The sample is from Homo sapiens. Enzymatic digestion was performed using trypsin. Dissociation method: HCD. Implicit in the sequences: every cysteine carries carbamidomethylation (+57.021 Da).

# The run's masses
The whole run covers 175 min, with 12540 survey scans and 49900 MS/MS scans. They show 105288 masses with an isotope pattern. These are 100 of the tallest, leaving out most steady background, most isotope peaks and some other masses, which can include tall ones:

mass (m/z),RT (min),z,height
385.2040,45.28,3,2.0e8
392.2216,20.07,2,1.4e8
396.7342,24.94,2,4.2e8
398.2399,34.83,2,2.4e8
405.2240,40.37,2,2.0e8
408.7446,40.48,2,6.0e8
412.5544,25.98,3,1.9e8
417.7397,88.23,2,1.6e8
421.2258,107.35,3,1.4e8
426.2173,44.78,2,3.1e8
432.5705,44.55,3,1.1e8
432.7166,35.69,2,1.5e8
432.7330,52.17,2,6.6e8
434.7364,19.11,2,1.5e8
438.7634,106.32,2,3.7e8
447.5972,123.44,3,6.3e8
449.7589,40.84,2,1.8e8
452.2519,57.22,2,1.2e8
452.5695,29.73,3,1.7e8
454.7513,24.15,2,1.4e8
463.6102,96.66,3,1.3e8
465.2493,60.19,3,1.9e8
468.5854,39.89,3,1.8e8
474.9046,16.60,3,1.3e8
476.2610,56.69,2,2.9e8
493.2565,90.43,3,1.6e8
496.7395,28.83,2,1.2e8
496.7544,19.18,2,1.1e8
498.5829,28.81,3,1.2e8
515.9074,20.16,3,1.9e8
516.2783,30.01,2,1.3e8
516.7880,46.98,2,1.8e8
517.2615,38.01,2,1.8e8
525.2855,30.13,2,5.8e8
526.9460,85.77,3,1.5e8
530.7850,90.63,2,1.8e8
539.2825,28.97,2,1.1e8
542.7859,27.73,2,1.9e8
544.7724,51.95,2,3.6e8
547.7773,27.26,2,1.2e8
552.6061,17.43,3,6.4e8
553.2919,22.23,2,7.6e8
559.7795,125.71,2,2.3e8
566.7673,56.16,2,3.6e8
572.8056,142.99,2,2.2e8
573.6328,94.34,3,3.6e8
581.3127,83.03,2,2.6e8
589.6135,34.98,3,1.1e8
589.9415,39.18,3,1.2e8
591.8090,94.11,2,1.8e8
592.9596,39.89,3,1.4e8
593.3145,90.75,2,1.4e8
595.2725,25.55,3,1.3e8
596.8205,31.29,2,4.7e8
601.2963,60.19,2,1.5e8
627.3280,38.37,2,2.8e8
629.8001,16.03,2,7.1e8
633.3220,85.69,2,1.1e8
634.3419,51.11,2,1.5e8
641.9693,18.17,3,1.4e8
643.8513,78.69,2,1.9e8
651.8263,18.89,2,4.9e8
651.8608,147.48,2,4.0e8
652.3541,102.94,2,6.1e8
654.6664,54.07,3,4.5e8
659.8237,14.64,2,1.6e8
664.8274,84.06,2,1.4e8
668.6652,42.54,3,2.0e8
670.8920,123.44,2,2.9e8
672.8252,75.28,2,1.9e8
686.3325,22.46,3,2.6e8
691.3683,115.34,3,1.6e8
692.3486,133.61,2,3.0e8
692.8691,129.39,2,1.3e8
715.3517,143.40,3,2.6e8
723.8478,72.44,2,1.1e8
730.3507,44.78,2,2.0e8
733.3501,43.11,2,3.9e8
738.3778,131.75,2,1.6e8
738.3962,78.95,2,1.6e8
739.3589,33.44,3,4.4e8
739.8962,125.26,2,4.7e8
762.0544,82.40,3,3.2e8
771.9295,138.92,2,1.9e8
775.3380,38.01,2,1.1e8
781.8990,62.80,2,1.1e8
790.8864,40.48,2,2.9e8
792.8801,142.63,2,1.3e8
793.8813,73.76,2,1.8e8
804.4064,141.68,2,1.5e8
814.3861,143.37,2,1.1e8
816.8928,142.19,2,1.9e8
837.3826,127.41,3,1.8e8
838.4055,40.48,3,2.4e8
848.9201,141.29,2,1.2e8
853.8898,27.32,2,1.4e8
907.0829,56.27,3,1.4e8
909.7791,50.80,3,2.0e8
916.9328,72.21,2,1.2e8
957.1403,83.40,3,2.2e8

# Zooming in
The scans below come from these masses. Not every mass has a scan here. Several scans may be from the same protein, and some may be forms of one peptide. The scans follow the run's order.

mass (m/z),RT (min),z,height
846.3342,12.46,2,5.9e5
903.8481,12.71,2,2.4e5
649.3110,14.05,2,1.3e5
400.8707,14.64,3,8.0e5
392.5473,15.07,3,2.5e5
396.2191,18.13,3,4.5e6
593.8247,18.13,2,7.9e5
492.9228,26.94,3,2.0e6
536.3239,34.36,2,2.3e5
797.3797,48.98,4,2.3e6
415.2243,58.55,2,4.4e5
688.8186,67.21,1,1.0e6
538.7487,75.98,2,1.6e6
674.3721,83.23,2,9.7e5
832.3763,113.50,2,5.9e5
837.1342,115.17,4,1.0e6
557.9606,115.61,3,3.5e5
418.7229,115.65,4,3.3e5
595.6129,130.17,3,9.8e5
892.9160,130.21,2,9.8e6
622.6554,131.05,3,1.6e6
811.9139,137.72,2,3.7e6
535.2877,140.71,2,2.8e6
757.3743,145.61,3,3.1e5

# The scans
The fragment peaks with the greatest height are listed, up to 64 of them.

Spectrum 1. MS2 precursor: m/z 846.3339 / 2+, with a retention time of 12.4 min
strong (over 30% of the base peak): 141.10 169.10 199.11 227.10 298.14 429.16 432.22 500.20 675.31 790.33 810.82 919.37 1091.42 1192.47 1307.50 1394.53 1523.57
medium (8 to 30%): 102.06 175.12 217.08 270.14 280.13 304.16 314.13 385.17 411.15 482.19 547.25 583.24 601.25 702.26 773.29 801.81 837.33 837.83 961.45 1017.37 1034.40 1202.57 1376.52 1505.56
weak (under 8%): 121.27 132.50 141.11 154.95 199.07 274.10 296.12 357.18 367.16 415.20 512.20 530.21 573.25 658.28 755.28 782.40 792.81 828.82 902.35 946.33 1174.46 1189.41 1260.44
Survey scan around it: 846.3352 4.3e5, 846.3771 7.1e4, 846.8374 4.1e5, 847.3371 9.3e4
Top hit: APESDTGDEDQDQER, probability 99%
Source protein: Band 4.1-like protein 1 (EPB41L1, Q9H4G0)
Fragment annotation:
175.12	y1
304.16	y2
432.22	y3
547.25	y4
675.31	y5
790.33	y6
919.37	y7
1034.40	y8
1091.42	y9
1192.47	y10
1307.50	y11
1394.53	y12
1523.57	y13
810.82	y14(2+)
169.10	b2
298.14	b3
385.17	b4
500.20	b5
601.25	b6
773.29	b8
902.35	b9
1017.37	b10
1260.44	b12
415.20	y3-17
1174.46	y10-18
1376.52	y12-18
1505.56	y13-18
801.81	y14-18(2+)
280.13	b3-18
367.16	b4-18
482.19	b5-18
583.24	b6-18
755.28	b8-18
141.10	a2
270.14	a3
357.18	a4
573.25	a6
837.33	p-18(2+)
837.83	p-17(2+)
199.07	int ES-18
199.11	int PE-28
217.08	int ES
227.10	int PE
274.10	int DTG
296.12	int PES-18
314.13	int PES
429.16	int PESD
102.06	Imm-E

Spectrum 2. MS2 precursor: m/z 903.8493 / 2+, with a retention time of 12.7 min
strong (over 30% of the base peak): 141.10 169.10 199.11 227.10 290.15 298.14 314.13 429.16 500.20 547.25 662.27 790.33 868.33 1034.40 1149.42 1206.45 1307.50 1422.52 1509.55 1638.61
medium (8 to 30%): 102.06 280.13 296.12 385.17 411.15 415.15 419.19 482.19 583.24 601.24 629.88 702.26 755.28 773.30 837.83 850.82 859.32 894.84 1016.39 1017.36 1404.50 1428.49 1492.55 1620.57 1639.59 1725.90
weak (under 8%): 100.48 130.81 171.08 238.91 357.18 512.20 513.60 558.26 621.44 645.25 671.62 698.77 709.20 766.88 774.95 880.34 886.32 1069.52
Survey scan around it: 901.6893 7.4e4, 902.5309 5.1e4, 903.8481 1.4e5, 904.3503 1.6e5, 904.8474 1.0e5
Against scan 1, this peptide measures about 115.03 Da heavier. The peaks in common include that scan's b2, b3, b4, b5, b6, b8 and b10. Shifted by that mass: that scan's y1 to 290.15 (y2 here), y2 to 419.19 (y3 here), y3 to 547.25 (y4 here), y4 to 662.27 (y5 here), y5 to 790.33 (y6 here).
Top hit: APESDTGDEDQDQERD, probability 99%
Source protein: Band 4.1-like protein 1 (EPB41L1, Q9H4G0)
Fragment annotation:
290.15	y2
419.19	y3
547.25	y4
662.27	y5
790.33	y6
1034.40	y8
1149.42	y9
1206.45	y10
1307.50	y11
1422.52	y12
1509.55	y13
755.28	y13(2+)
1638.61	y14
868.33	y15(2+)
169.10	b2
298.14	b3
385.17	b4
500.20	b5
601.24	b6
773.30	b8
1017.36	b10
645.25	y5-17
1016.39	y8-18
1404.50	y12-18
859.32	y15-18(2+)
280.13	b3-18
482.19	b5-18
583.24	b6-18
141.10	a2
357.18	a4
894.84	p-18(2+)
199.11	int PE-28
227.10	int PE
296.12	int PES-18
314.13	int PES
429.16	int PESD
102.06	Imm-E

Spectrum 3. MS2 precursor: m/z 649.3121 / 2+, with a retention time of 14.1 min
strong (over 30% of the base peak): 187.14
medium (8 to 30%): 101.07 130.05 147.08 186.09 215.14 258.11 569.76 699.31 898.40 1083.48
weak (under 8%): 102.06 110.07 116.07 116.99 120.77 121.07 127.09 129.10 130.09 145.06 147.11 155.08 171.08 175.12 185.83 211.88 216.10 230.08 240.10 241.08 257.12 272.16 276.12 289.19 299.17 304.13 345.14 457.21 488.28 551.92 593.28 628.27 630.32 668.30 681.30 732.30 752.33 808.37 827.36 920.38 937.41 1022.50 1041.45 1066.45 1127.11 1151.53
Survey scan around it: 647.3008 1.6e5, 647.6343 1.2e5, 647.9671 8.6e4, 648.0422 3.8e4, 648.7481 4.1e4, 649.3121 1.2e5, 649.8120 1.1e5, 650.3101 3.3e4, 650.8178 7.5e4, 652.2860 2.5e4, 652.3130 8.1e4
Top hit: TLGQAQAHSQEQ, probability 99%
Source protein: Far upstream element-binding protein 3 (FUBP3, Q96I24)
Fragment annotation:
147.08	y1
276.12	y2
628.27	y5
699.31	y6
827.36	y7
898.40	y8
1083.48	y10
215.14	b2
272.16	b3
1022.50	b10
1151.53	b11
130.05	y1-17
258.11	y2-18
681.30	y6-18
1066.45	y10-17
187.14	a2
186.09	int GQ
216.10	int SQ
257.12	int GQA
299.17	int LGQ
345.14	int SQE
101.07	Imm-Q
102.06	Imm-E
110.07	Imm-H

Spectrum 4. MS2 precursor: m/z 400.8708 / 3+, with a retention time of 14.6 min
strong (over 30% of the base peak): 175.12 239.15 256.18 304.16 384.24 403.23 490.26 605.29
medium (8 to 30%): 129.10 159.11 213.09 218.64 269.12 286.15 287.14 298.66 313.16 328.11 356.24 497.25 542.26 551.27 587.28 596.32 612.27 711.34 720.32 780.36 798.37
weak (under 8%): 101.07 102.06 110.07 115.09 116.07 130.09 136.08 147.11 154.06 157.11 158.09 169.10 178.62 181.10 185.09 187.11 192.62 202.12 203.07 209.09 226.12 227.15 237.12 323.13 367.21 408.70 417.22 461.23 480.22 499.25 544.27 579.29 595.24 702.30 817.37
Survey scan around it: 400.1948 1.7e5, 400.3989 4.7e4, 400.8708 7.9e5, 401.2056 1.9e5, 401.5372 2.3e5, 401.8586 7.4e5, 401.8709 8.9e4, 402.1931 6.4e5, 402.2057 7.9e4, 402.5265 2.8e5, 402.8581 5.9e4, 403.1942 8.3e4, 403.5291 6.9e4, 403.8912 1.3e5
Top hit: VRQPDDSVER, probability 99%
Source protein: Tyrosine--tRNA ligase, mitochondrial (YARS2, Q9Y2Z4)
Fragment annotation:
175.12	y1
304.16	y2
403.23	y3
202.12	y3(2+)
490.26	y4
605.29	y5
720.32	y6
817.37	y7
551.27	y9(2+)
256.18	b2
384.24	b3
192.62	b3(2+)
596.32	b5
298.66	b5(2+)
711.34	b6
798.37	b7
157.11	y1-18
158.09	y1-17
286.15	y2-18
287.14	y2-17
237.12	y4-17(2+)
587.28	y5-18
702.30	y6-18
542.26	y9-18(2+)
239.15	b2-17
367.21	b3-17
579.29	b5-17
780.36	b7-18
356.24	a3
159.11	int SV-28
169.10	int SV-18
185.09	int PD-28
187.11	int SV
203.07	int DS
213.09	int PD
226.12	int QP
328.11	int PDD
497.25	int RQPD
101.07	Imm-Q
102.06	Imm-E

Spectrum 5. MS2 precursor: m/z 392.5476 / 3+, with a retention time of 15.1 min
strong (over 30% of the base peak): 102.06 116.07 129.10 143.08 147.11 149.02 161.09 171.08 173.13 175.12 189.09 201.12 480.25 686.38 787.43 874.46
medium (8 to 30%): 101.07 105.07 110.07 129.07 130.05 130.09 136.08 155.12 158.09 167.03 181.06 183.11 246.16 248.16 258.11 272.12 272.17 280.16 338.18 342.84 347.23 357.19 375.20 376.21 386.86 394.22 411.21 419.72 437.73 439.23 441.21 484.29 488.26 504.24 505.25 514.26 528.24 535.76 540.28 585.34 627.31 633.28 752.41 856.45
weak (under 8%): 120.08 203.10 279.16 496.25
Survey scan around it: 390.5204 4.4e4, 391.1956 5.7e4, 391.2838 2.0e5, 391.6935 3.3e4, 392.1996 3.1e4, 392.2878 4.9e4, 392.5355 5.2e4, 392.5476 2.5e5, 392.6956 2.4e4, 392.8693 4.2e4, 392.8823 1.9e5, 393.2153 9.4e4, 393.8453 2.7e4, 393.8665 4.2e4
Top hit: LSTSTTTHVTK, probability 99%
Source protein: Band 4.1-like protein 1 (EPB41L1, Q9H4G0)
Fragment annotation:
147.11	y1
248.16	y2
347.23	y3
484.29	y4
585.34	y5
686.38	y6
787.43	y7
394.22	y7(2+)
874.46	y8
437.73	y8(2+)
488.26	y9(2+)
201.12	b2
129.10	y1-18
130.09	y1-17
116.07	y2-17(2+)
856.45	y8-18
183.11	b2-18
173.13	a2
338.18	int THV
439.23	int TTHV
441.21	int TTTH
110.07	Imm-H

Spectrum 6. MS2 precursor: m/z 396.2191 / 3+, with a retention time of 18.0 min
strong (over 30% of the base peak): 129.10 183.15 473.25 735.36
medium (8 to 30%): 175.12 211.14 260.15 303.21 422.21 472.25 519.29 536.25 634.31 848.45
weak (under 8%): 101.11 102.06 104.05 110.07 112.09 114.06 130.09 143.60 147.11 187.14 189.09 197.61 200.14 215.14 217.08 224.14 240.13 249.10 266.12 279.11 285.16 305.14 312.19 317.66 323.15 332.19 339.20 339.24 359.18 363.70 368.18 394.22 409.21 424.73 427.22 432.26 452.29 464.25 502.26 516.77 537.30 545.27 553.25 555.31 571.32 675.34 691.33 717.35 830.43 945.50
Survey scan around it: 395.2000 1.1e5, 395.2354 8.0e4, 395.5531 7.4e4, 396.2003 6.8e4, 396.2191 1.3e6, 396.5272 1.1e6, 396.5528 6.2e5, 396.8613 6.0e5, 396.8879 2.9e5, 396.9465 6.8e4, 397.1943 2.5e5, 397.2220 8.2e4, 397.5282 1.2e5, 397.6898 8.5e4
Top hit: (+42.01)-AKPLTDSEKR, probability 99%
Source protein: Glycogen phosphorylase, brain form (PYGB, P11216)
Fragment annotation:
175.12	y1
303.21	y2
432.26	y3
519.29	y4
260.15	y4(2+)
634.31	y5
317.66	y5(2+)
735.36	y6
368.18	y6(2+)
848.45	y7
424.73	y7(2+)
945.50	y8
473.25	y8(2+)
537.30	y9(2+)
114.06	b1
339.20	b3
452.29	b4
143.60	y2-17(2+)
502.26	y4-17
717.35	y6-18
359.18	y6-18(2+)
830.43	y7-18
464.25	y8-18(2+)
224.14	b2-18
183.15	int PL-28
187.14	int LT-28
189.09	int TD-28
211.14	int PL
215.14	int LT
217.08	int TD
312.19	int PLT
339.24	int KPL
427.22	int PLTD
101.11	Imm-K
102.06	Imm-E
112.09	Imm-R-17

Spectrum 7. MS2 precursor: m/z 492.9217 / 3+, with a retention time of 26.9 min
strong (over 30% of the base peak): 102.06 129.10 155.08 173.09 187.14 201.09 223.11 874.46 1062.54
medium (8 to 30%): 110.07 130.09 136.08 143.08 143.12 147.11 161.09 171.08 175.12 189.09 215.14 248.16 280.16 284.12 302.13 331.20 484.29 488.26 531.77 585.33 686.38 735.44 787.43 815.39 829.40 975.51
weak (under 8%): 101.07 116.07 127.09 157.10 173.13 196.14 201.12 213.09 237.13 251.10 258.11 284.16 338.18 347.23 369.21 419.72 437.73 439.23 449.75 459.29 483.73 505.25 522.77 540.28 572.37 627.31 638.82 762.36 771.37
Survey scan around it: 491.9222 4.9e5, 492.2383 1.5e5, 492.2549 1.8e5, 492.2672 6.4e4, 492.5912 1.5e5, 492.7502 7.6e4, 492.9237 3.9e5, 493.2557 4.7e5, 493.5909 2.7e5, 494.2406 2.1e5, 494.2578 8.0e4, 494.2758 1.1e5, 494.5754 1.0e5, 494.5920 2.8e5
Relative to scan 5, this peptide measures about 301.12 Da heavier. The peaks in common include that scan's y3, y4, y5, y6, y7, y8, y8(2+) and y9(2+).
Top hit: AETLSTSTTTHVTK, probability 99%
Source protein: Band 4.1-like protein 1 (EPB41L1, Q9H4G0)
Fragment annotation:
147.11	y1
248.16	y2
347.23	y3
484.29	y4
585.33	y5
686.38	y6
787.43	y7
874.46	y8
437.73	y8(2+)
975.51	y9
488.26	y9(2+)
1062.54	y10
531.77	y10(2+)
201.09	b2
302.13	b3
129.10	y1-18
130.09	y1-17
116.07	y2-17(2+)
522.77	y10-18(2+)
284.12	b3-18
173.09	a2
161.09	int ST-28
171.08	int ST-18
173.13	int LS-28
187.14	int TL-28
189.09	int ST
201.12	int LS
215.14	int TL
237.13	int HV
338.18	int THV
439.23	int TTHV
102.06	Imm-E
110.07	Imm-H

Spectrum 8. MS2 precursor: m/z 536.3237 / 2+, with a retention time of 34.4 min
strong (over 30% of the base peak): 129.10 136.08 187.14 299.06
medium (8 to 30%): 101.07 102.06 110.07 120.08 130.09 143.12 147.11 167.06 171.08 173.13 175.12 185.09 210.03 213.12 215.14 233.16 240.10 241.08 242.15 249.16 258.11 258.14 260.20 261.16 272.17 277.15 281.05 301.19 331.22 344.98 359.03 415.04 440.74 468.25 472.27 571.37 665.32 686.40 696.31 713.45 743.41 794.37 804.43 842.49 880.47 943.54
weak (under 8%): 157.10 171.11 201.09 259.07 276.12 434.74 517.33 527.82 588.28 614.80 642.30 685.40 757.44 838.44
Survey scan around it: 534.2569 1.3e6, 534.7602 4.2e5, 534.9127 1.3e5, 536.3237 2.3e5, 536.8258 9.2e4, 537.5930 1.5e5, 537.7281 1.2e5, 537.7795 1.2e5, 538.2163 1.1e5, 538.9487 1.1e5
Top hit: KTEPVGTVLK, probability 90%
Source protein: Prostaglandin reductase 3 (PTGR3, Q8N4Q0)
Fragment annotation:
147.11	y1
260.20	y2
517.33	y5
713.45	y7
842.49	y8
943.54	y9
472.27	y9(2+)
129.10	y1-18
130.09	y1-17
213.12	b2-17
527.82	p-17(2+)
102.06	Imm-E

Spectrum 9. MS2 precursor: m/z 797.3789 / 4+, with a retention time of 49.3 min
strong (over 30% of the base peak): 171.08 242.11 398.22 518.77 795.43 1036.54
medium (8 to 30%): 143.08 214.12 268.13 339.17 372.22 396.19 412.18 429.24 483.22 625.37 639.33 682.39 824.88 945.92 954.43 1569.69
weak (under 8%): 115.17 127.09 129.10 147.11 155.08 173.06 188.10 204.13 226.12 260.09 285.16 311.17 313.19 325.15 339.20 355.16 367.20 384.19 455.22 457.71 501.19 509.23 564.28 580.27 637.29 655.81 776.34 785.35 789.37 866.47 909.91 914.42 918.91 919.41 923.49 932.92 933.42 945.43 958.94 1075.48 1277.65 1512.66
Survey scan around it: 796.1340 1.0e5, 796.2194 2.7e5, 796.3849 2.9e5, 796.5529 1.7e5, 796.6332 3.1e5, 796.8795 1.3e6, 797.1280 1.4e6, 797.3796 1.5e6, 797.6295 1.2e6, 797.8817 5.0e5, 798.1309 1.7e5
Top hit: no reliable match

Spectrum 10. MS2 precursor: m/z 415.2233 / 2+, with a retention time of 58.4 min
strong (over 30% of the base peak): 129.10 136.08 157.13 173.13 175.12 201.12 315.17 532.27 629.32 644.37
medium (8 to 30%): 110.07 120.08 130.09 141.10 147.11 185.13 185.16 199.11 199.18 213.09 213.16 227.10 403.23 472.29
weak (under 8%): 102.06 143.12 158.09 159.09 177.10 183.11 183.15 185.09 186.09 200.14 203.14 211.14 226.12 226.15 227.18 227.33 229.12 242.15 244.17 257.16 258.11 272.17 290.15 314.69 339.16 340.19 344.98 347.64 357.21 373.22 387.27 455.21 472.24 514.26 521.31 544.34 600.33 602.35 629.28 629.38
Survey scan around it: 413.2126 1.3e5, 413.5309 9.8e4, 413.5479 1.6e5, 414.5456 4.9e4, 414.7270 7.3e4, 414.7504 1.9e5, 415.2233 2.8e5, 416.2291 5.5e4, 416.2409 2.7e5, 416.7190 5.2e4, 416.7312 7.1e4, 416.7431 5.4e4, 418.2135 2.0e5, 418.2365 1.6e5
Top hit: SLPELDR, probability 98%
Source protein: Band 4.1-like protein 1 (EPB41L1, Q9H4G0)
Fragment annotation:
175.12	y1
290.15	y2
403.23	y3
532.27	y4
629.32	y5
315.17	y5(2+)
201.12	b2
158.09	y1-17
514.26	y4-18
183.11	b2-18
173.13	a2
183.15	int LP-28
199.11	int PE-28
211.14	int LP
227.10	int PE
229.12	int LD
340.19	int LPE
455.21	int PELD
102.06	Imm-E

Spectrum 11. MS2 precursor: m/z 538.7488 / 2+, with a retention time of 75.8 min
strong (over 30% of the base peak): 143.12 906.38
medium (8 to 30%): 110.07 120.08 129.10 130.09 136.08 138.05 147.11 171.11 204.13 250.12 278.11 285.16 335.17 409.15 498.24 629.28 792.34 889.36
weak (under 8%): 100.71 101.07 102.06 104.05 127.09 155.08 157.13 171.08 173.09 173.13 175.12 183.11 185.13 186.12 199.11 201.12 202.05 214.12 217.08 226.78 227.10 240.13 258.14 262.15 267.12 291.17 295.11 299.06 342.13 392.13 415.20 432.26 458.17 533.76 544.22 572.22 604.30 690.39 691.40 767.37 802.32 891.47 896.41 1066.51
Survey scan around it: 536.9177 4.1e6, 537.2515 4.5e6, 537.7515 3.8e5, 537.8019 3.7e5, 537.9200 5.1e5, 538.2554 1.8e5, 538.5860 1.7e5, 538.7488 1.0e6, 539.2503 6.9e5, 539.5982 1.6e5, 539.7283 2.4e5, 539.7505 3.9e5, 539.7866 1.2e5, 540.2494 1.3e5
Top hit: AVNYMYMGK, probability 99%
Source protein: Prostaglandin reductase 3 (PTGR3, Q8N4Q0)
Fragment annotation:
147.11	y1
204.13	y2
335.17	y3
498.24	y4
629.28	y5
792.34	y6
906.38	y7
171.11	b2
285.16	b3
129.10	y1-18
130.09	y1-17
186.12	y2-18
889.36	y7-17
143.12	a2
214.12	int VN
250.12	int NY-28
267.12	int YM-28
278.11	int NY
295.11	int YM
409.15	int NYM
458.17	int YMY
572.22	int NYMY
104.05	Imm-M
136.08	Imm-Y

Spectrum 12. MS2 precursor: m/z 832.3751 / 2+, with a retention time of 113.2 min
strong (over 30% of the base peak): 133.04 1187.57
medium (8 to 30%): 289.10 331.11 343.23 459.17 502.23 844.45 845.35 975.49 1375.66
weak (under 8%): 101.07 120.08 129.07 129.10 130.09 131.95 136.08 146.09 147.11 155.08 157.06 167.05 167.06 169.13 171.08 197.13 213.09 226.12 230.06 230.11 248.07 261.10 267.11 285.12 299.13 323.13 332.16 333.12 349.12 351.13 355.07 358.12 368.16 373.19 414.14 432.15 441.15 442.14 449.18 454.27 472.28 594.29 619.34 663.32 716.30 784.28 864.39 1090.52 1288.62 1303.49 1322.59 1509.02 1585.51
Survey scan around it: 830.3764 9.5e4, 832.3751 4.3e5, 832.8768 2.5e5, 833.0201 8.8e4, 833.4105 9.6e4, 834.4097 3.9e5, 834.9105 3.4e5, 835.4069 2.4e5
Top hit: GACSTPDMPQFEPVK, probability 99%
Source protein: Band 4.1-like protein 1 (EPB41L1, Q9H4G0)
Fragment annotation:
147.11	y1
343.23	y3
472.28	y4
619.34	y5
844.45	y7
975.49	y8
1090.52	y9
1187.57	y10
594.29	y10(2+)
1288.62	y11
1375.66	y12
129.07	b2
289.10	b3
129.10	y1-18
130.09	y1-17
454.27	y4-18
358.12	b4-18
459.17	b5-18
101.07	a2
261.10	a3
169.13	int PV-28
197.13	int PV
213.09	int PD
226.12	int PQ
230.06	int CS-18
248.07	int CS
331.11	int CST-18
349.12	int CST
373.19	int PQF
502.23	int PQFE
716.30	int PDMPQF
120.08	Imm-F
133.04	Imm-C(cam)

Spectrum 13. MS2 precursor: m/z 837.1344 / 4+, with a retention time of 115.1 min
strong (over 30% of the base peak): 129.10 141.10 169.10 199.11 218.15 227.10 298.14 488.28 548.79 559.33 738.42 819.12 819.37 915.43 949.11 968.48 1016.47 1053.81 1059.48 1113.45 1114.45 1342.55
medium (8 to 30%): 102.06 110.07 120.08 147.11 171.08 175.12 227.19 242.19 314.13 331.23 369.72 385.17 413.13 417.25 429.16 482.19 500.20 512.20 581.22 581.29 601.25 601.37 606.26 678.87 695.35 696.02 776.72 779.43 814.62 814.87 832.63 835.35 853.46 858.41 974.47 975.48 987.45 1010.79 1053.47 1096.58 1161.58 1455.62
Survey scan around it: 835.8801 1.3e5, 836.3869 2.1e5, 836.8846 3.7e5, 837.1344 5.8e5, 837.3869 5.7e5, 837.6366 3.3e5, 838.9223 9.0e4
Top hit: APESDTGDEDQDQERDTVFLKDN(+0.98)HLAIER with an M+1 precursor, probability 90%
Source protein: Band 4.1-like protein 1 (EPB41L1, Q9H4G0)
Fragment annotation:
175.12	y1
417.25	y3
488.28	y4
601.37	y5
738.42	y6
369.72	y6(2+)
853.46	y7
968.48	y8
1096.58	y9
548.79	y9(2+)
678.87	y11(2+)
776.72	y19(3+)
915.43	y23(3+)
949.11	y24(3+)
987.45	y25(3+)
1016.47	y26(3+)
1059.48	y27(3+)
819.12	y28(4+)
169.10	b2
298.14	b3
385.17	b4
500.20	b5
601.25	b6
482.19	b5-18
141.10	a2
832.63	p-17(4+)
199.11	int PE-28
227.10	int PE
242.19	int LK
314.13	int PES
429.16	int PESD
102.06	Imm-E
110.07	Imm-H
120.08	Imm-F
819.37	y28(4+) iso1

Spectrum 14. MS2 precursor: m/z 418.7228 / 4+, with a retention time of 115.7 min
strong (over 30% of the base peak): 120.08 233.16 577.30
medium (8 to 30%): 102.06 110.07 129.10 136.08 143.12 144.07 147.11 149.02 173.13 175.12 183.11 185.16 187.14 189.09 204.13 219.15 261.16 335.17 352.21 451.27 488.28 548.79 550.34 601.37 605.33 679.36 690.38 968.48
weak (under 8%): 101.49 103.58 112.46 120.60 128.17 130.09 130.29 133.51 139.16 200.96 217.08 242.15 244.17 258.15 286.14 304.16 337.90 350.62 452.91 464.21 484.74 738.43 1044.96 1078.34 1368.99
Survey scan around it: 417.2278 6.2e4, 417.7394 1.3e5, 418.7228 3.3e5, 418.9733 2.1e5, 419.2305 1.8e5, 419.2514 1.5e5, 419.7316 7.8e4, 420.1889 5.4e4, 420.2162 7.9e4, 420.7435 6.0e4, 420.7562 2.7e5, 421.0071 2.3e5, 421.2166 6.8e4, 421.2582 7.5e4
Top hit: DTVFLKDN(+0.98)HLAIER, probability 95%
Source protein: Band 4.1-like protein 1 (EPB41L1, Q9H4G0)
Fragment annotation:
175.12	y1
304.16	y2
488.28	y4
601.37	y5
738.43	y6
968.48	y8
484.74	y8(2+)
548.79	y9(2+)
605.33	y10(2+)
452.91	y11(3+)
217.08	b2
189.09	a2
102.06	Imm-E
110.07	Imm-H
120.08	Imm-F

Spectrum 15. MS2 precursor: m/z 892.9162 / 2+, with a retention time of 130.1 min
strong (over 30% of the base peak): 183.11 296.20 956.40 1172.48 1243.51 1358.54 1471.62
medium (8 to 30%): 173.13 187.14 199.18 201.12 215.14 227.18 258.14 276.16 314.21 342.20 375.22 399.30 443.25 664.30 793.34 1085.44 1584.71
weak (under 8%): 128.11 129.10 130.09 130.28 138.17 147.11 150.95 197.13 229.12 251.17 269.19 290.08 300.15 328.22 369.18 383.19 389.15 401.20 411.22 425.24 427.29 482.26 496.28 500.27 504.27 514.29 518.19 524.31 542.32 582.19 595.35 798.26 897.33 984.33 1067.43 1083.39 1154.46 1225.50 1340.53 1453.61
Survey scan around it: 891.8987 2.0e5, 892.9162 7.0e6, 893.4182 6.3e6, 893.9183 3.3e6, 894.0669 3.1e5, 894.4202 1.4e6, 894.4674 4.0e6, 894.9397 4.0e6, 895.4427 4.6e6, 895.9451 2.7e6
Top hit: VTLLDASEYECEVEK, probability 99%
Source protein: Band 4.1-like protein 1 (EPB41L1, Q9H4G0)
Fragment annotation:
147.11	y1
276.16	y2
375.22	y3
504.27	y4
664.30	y5
793.34	y6
956.40	y7
1085.44	y8
1172.48	y9
1243.51	y10
1358.54	y11
1471.62	y12
1584.71	y13
201.12	b2
314.21	b3
427.29	b4
542.32	b5
129.10	y1-18
130.09	y1-17
258.14	y2-18
1067.43	y8-18
1154.46	y9-18
1225.50	y10-18
1340.53	y11-18
1453.61	y12-18
183.11	b2-18
296.20	b3-18
524.31	b5-18
595.35	b6-18
173.13	a2
399.30	a4
187.14	int TL-28
197.13	int TL-18
199.18	int LL-28
215.14	int TL
227.18	int LL
229.12	int LD
290.08	int EC
300.15	int LDA
328.22	int TLL
342.20	int LLD
389.15	int CEV
443.25	int TLLD
518.19	int ECEV
582.19	int EYEC

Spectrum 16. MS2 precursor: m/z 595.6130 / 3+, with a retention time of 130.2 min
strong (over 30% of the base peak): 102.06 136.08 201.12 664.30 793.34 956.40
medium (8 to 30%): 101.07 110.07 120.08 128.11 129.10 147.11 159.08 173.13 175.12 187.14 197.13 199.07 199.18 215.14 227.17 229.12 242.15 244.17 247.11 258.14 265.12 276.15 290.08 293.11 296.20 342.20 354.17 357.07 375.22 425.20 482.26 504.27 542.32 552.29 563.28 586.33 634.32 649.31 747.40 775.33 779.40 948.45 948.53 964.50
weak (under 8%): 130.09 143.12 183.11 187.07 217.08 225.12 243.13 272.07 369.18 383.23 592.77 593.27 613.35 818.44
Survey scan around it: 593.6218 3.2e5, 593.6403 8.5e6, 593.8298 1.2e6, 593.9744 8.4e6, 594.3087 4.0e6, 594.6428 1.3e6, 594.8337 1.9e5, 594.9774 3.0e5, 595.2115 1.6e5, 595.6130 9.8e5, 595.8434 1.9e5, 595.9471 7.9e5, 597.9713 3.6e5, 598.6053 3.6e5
Same neutral mass as scan 15, in a different charge state and at about the same time. The peaks in common include that scan's b5, y1, y2, y3, y4, y5, y6 and y7.
Top hit: VTLLDASEYECEVEK, probability 99%
Source protein: Band 4.1-like protein 1 (EPB41L1, Q9H4G0)
Fragment annotation:
147.11	y1
276.15	y2
375.22	y3
504.27	y4
664.30	y5
793.34	y6
956.40	y7
201.12	b2
542.32	b5
613.35	b6
129.10	y1-18
130.09	y1-17
258.14	y2-18
775.33	y6-18
183.11	b2-18
296.20	b3-18
173.13	a2
159.08	int AS
187.07	int DA
187.14	int TL-28
197.13	int TL-18
199.07	int SE-18
199.18	int LL-28
215.14	int TL
217.08	int SE
227.17	int LL
229.12	int LD
265.12	int EY-28
272.07	int EC-18
290.08	int EC
293.11	int EY
342.20	int LLD
102.06	Imm-E
136.08	Imm-Y

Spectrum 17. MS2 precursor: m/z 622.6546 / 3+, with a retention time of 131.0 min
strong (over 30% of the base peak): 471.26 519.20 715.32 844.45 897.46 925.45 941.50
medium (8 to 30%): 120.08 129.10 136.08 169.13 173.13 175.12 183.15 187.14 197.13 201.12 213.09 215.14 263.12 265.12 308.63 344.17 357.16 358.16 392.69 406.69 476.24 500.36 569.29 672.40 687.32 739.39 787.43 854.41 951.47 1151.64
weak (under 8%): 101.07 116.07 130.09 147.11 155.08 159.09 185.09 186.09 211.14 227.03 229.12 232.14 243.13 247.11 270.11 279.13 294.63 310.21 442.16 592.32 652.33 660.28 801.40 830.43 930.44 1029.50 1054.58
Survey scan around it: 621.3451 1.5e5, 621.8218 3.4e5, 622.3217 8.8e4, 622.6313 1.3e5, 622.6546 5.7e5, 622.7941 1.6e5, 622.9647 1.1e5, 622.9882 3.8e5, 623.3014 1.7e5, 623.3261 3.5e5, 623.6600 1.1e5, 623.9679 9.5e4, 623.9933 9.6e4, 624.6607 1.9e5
Top hit: SRDCPVPLPGDGDLLVR, probability 99%
Source protein: Prostaglandin reductase 3 (PTGR3, Q8N4Q0)
Fragment annotation:
175.12	y1
500.36	y4
672.40	y6
787.43	y7
844.45	y8
941.50	y9
471.26	y9(2+)
1054.58	y10
1151.64	y11
519.20	b4
308.63	b5(2+)
715.32	b6
358.16	b6(2+)
406.69	b7(2+)
925.45	b8
687.32	a6
897.46	a8
155.08	int PG
169.13	int PV-28
183.15	int PL-28
197.13	int PV
201.12	int DL-28
211.14	int PL
229.12	int DL
270.11	int PGD
310.21	int VPL
357.16	int CPV
442.16	int PGDGD

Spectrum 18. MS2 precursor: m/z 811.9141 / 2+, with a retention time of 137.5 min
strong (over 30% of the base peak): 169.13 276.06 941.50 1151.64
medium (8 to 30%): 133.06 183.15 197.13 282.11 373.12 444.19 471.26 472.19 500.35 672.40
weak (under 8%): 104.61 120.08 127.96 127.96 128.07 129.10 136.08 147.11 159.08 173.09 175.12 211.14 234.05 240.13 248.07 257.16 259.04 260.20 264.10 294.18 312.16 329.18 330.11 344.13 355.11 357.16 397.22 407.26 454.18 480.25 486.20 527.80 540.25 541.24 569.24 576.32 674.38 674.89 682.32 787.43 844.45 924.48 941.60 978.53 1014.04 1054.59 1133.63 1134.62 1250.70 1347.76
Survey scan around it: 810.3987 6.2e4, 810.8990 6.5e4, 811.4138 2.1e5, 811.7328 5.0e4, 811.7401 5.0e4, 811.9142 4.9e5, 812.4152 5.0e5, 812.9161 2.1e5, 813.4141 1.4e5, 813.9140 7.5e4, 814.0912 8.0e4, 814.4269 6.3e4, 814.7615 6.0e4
Relative to scan 17, the neutral mass is about 243.13 Da lighter. Shared peaks include scan 17's y4, y6, y7, y8, y9, y9(2+), y10 and y11. Moved by the same mass: scan 17's b4 to 276.06 (b2 here), b6 to 472.19 (b4 here), b8 to 682.32 (b6 here).
Top hit: DCPVPLPGDGDLLVR, probability 99%
Source protein: Prostaglandin reductase 3 (PTGR3, Q8N4Q0)
Fragment annotation:
175.12	y1
500.35	y4
672.40	y6
787.43	y7
844.45	y8
941.50	y9
471.26	y9(2+)
1054.59	y10
527.80	y10(2+)
1151.64	y11
576.32	y11(2+)
1250.70	y12
1347.76	y13
674.38	y13(2+)
276.06	b2
373.12	b3
472.19	b4
569.24	b5
682.32	b6
257.16	y2-17
924.48	y9-17
1133.63	y11-18
1134.62	y11-17
355.11	b3-18
454.18	b4-18
248.07	a2
444.19	a4
541.24	a5
169.13	int PV-28
183.15	int PL-28
197.13	int PV
211.14	int PL
294.18	int PVP
357.16	int CPV
407.26	int PVPL
480.25	int PLPGD
674.89	y13(2+) iso1

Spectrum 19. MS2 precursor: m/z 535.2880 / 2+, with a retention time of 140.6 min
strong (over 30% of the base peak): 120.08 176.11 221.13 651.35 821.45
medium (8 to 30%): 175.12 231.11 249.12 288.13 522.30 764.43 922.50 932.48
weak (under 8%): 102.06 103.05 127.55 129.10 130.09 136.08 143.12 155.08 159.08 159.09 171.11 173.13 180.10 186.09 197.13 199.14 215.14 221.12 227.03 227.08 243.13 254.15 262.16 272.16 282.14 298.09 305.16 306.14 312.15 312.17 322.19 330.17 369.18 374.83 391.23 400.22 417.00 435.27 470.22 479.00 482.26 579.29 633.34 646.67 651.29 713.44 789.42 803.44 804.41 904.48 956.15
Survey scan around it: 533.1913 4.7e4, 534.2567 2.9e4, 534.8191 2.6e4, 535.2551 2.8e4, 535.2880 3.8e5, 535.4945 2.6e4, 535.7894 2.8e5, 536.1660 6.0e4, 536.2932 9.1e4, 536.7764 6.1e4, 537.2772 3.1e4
Top hit: FTGLESIFR, probability 99%
Source protein: Prostaglandin reductase 3 (PTGR3, Q8N4Q0)
Fragment annotation:
175.12	y1
322.19	y2
435.27	y3
522.30	y4
651.35	y5
764.43	y6
821.45	y7
922.50	y8
249.12	b2
306.14	b3
305.16	y2-17
633.34	y5-18
803.44	y7-18
904.48	y8-18
231.11	b2-18
288.13	b3-18
221.13	a2
143.12	int GL-28
159.08	int TG
171.11	int GL
215.14	int LE-28
243.13	int LE
254.15	int TGL-18
272.16	int TGL
312.15	int LES-18
330.17	int LES
102.06	Imm-E
120.08	Imm-F

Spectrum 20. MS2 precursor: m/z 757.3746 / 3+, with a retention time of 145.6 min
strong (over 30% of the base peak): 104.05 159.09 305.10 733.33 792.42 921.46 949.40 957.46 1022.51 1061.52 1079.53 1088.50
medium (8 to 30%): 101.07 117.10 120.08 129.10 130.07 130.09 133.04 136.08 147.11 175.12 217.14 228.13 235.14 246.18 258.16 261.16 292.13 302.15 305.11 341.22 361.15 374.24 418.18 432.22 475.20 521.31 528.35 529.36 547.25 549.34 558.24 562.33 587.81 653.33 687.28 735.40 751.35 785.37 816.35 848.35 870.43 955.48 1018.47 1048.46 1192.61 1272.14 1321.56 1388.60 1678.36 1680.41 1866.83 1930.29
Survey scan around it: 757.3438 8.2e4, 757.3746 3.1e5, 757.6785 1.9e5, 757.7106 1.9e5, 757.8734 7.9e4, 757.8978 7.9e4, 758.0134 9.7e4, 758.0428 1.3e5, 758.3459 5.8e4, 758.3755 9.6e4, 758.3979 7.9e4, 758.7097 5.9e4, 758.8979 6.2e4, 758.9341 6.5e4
Top hit: VQLGGSDQLGNIMSGYEFINK, probability 99%
Source protein: Tyrosine--tRNA ligase, mitochondrial (YARS2, Q9Y2Z4)
Fragment annotation:
147.11	y1
261.16	y2
374.24	y3
521.31	y4
870.43	y7
957.46	y8
1088.50	y9
228.13	b2
341.22	b3
785.37	b8
955.48	b10
129.10	y1-18
130.09	y1-17
101.07	Imm-Q
104.05	Imm-M
120.08	Imm-F
136.08	Imm-Y

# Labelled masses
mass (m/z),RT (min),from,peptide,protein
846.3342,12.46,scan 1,APESDTGDEDQDQER,EPB41L1
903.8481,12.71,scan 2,APESDTGDEDQDQERD,EPB41L1
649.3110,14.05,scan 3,TLGQAQAHSQEQ,FUBP3
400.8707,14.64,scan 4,VRQPDDSVER,YARS2
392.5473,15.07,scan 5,LSTSTTTHVTK,EPB41L1
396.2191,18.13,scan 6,(+42.01)-AKPLTDSEKR,PYGB
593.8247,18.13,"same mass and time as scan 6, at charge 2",(+42.01)-AKPLTDSEKR,PYGB
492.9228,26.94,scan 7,AETLSTSTTTHVTK,EPB41L1
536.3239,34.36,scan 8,KTEPVGTVLK,PTGR3
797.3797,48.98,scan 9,no label,-
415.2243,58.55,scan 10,SLPELDR,EPB41L1
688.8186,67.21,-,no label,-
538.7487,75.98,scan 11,AVNYMYMGK,PTGR3
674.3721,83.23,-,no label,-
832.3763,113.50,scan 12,GACSTPDMPQFEPVK,EPB41L1
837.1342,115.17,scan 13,APESDTGDEDQDQERDTVFLKDN(+0.98)HLAIER with an M+1 precursor,EPB41L1
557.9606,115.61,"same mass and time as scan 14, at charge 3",DTVFLKDN(+0.98)HLAIER,EPB41L1
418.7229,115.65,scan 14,DTVFLKDN(+0.98)HLAIER,EPB41L1
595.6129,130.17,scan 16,VTLLDASEYECEVEK,EPB41L1
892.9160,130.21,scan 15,VTLLDASEYECEVEK,EPB41L1
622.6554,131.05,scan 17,SRDCPVPLPGDGDLLVR,PTGR3
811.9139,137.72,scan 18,DCPVPLPGDGDLLVR,PTGR3
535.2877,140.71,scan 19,FTGLESIFR,PTGR3
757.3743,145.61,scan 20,VQLGGSDQLGNIMSGYEFINK,YARS2

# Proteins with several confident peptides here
- Scans 1, 2, 5, 7, 10, 12, 13, 14, 15 and 16: 9 peptides of Band 4.1-like protein 1 (EPB41L1, Q9H4G0). These scans cover residues 101-115, 575-603, 639-645, 682-696 and 800-813 of its 881 residues.
- Scans 4 and 20: 2 peptides of Tyrosine--tRNA ligase, mitochondrial (YARS2, Q9Y2Z4). These scans cover residues 240-260 and 307-316 of its 477 residues.
- Scans 8, 11, 17, 18 and 19: 5 peptides of Prostaglandin reductase 3 (PTGR3, Q8N4Q0). These scans cover residues 52-68, 225-234 and 343-360 of its 377 residues.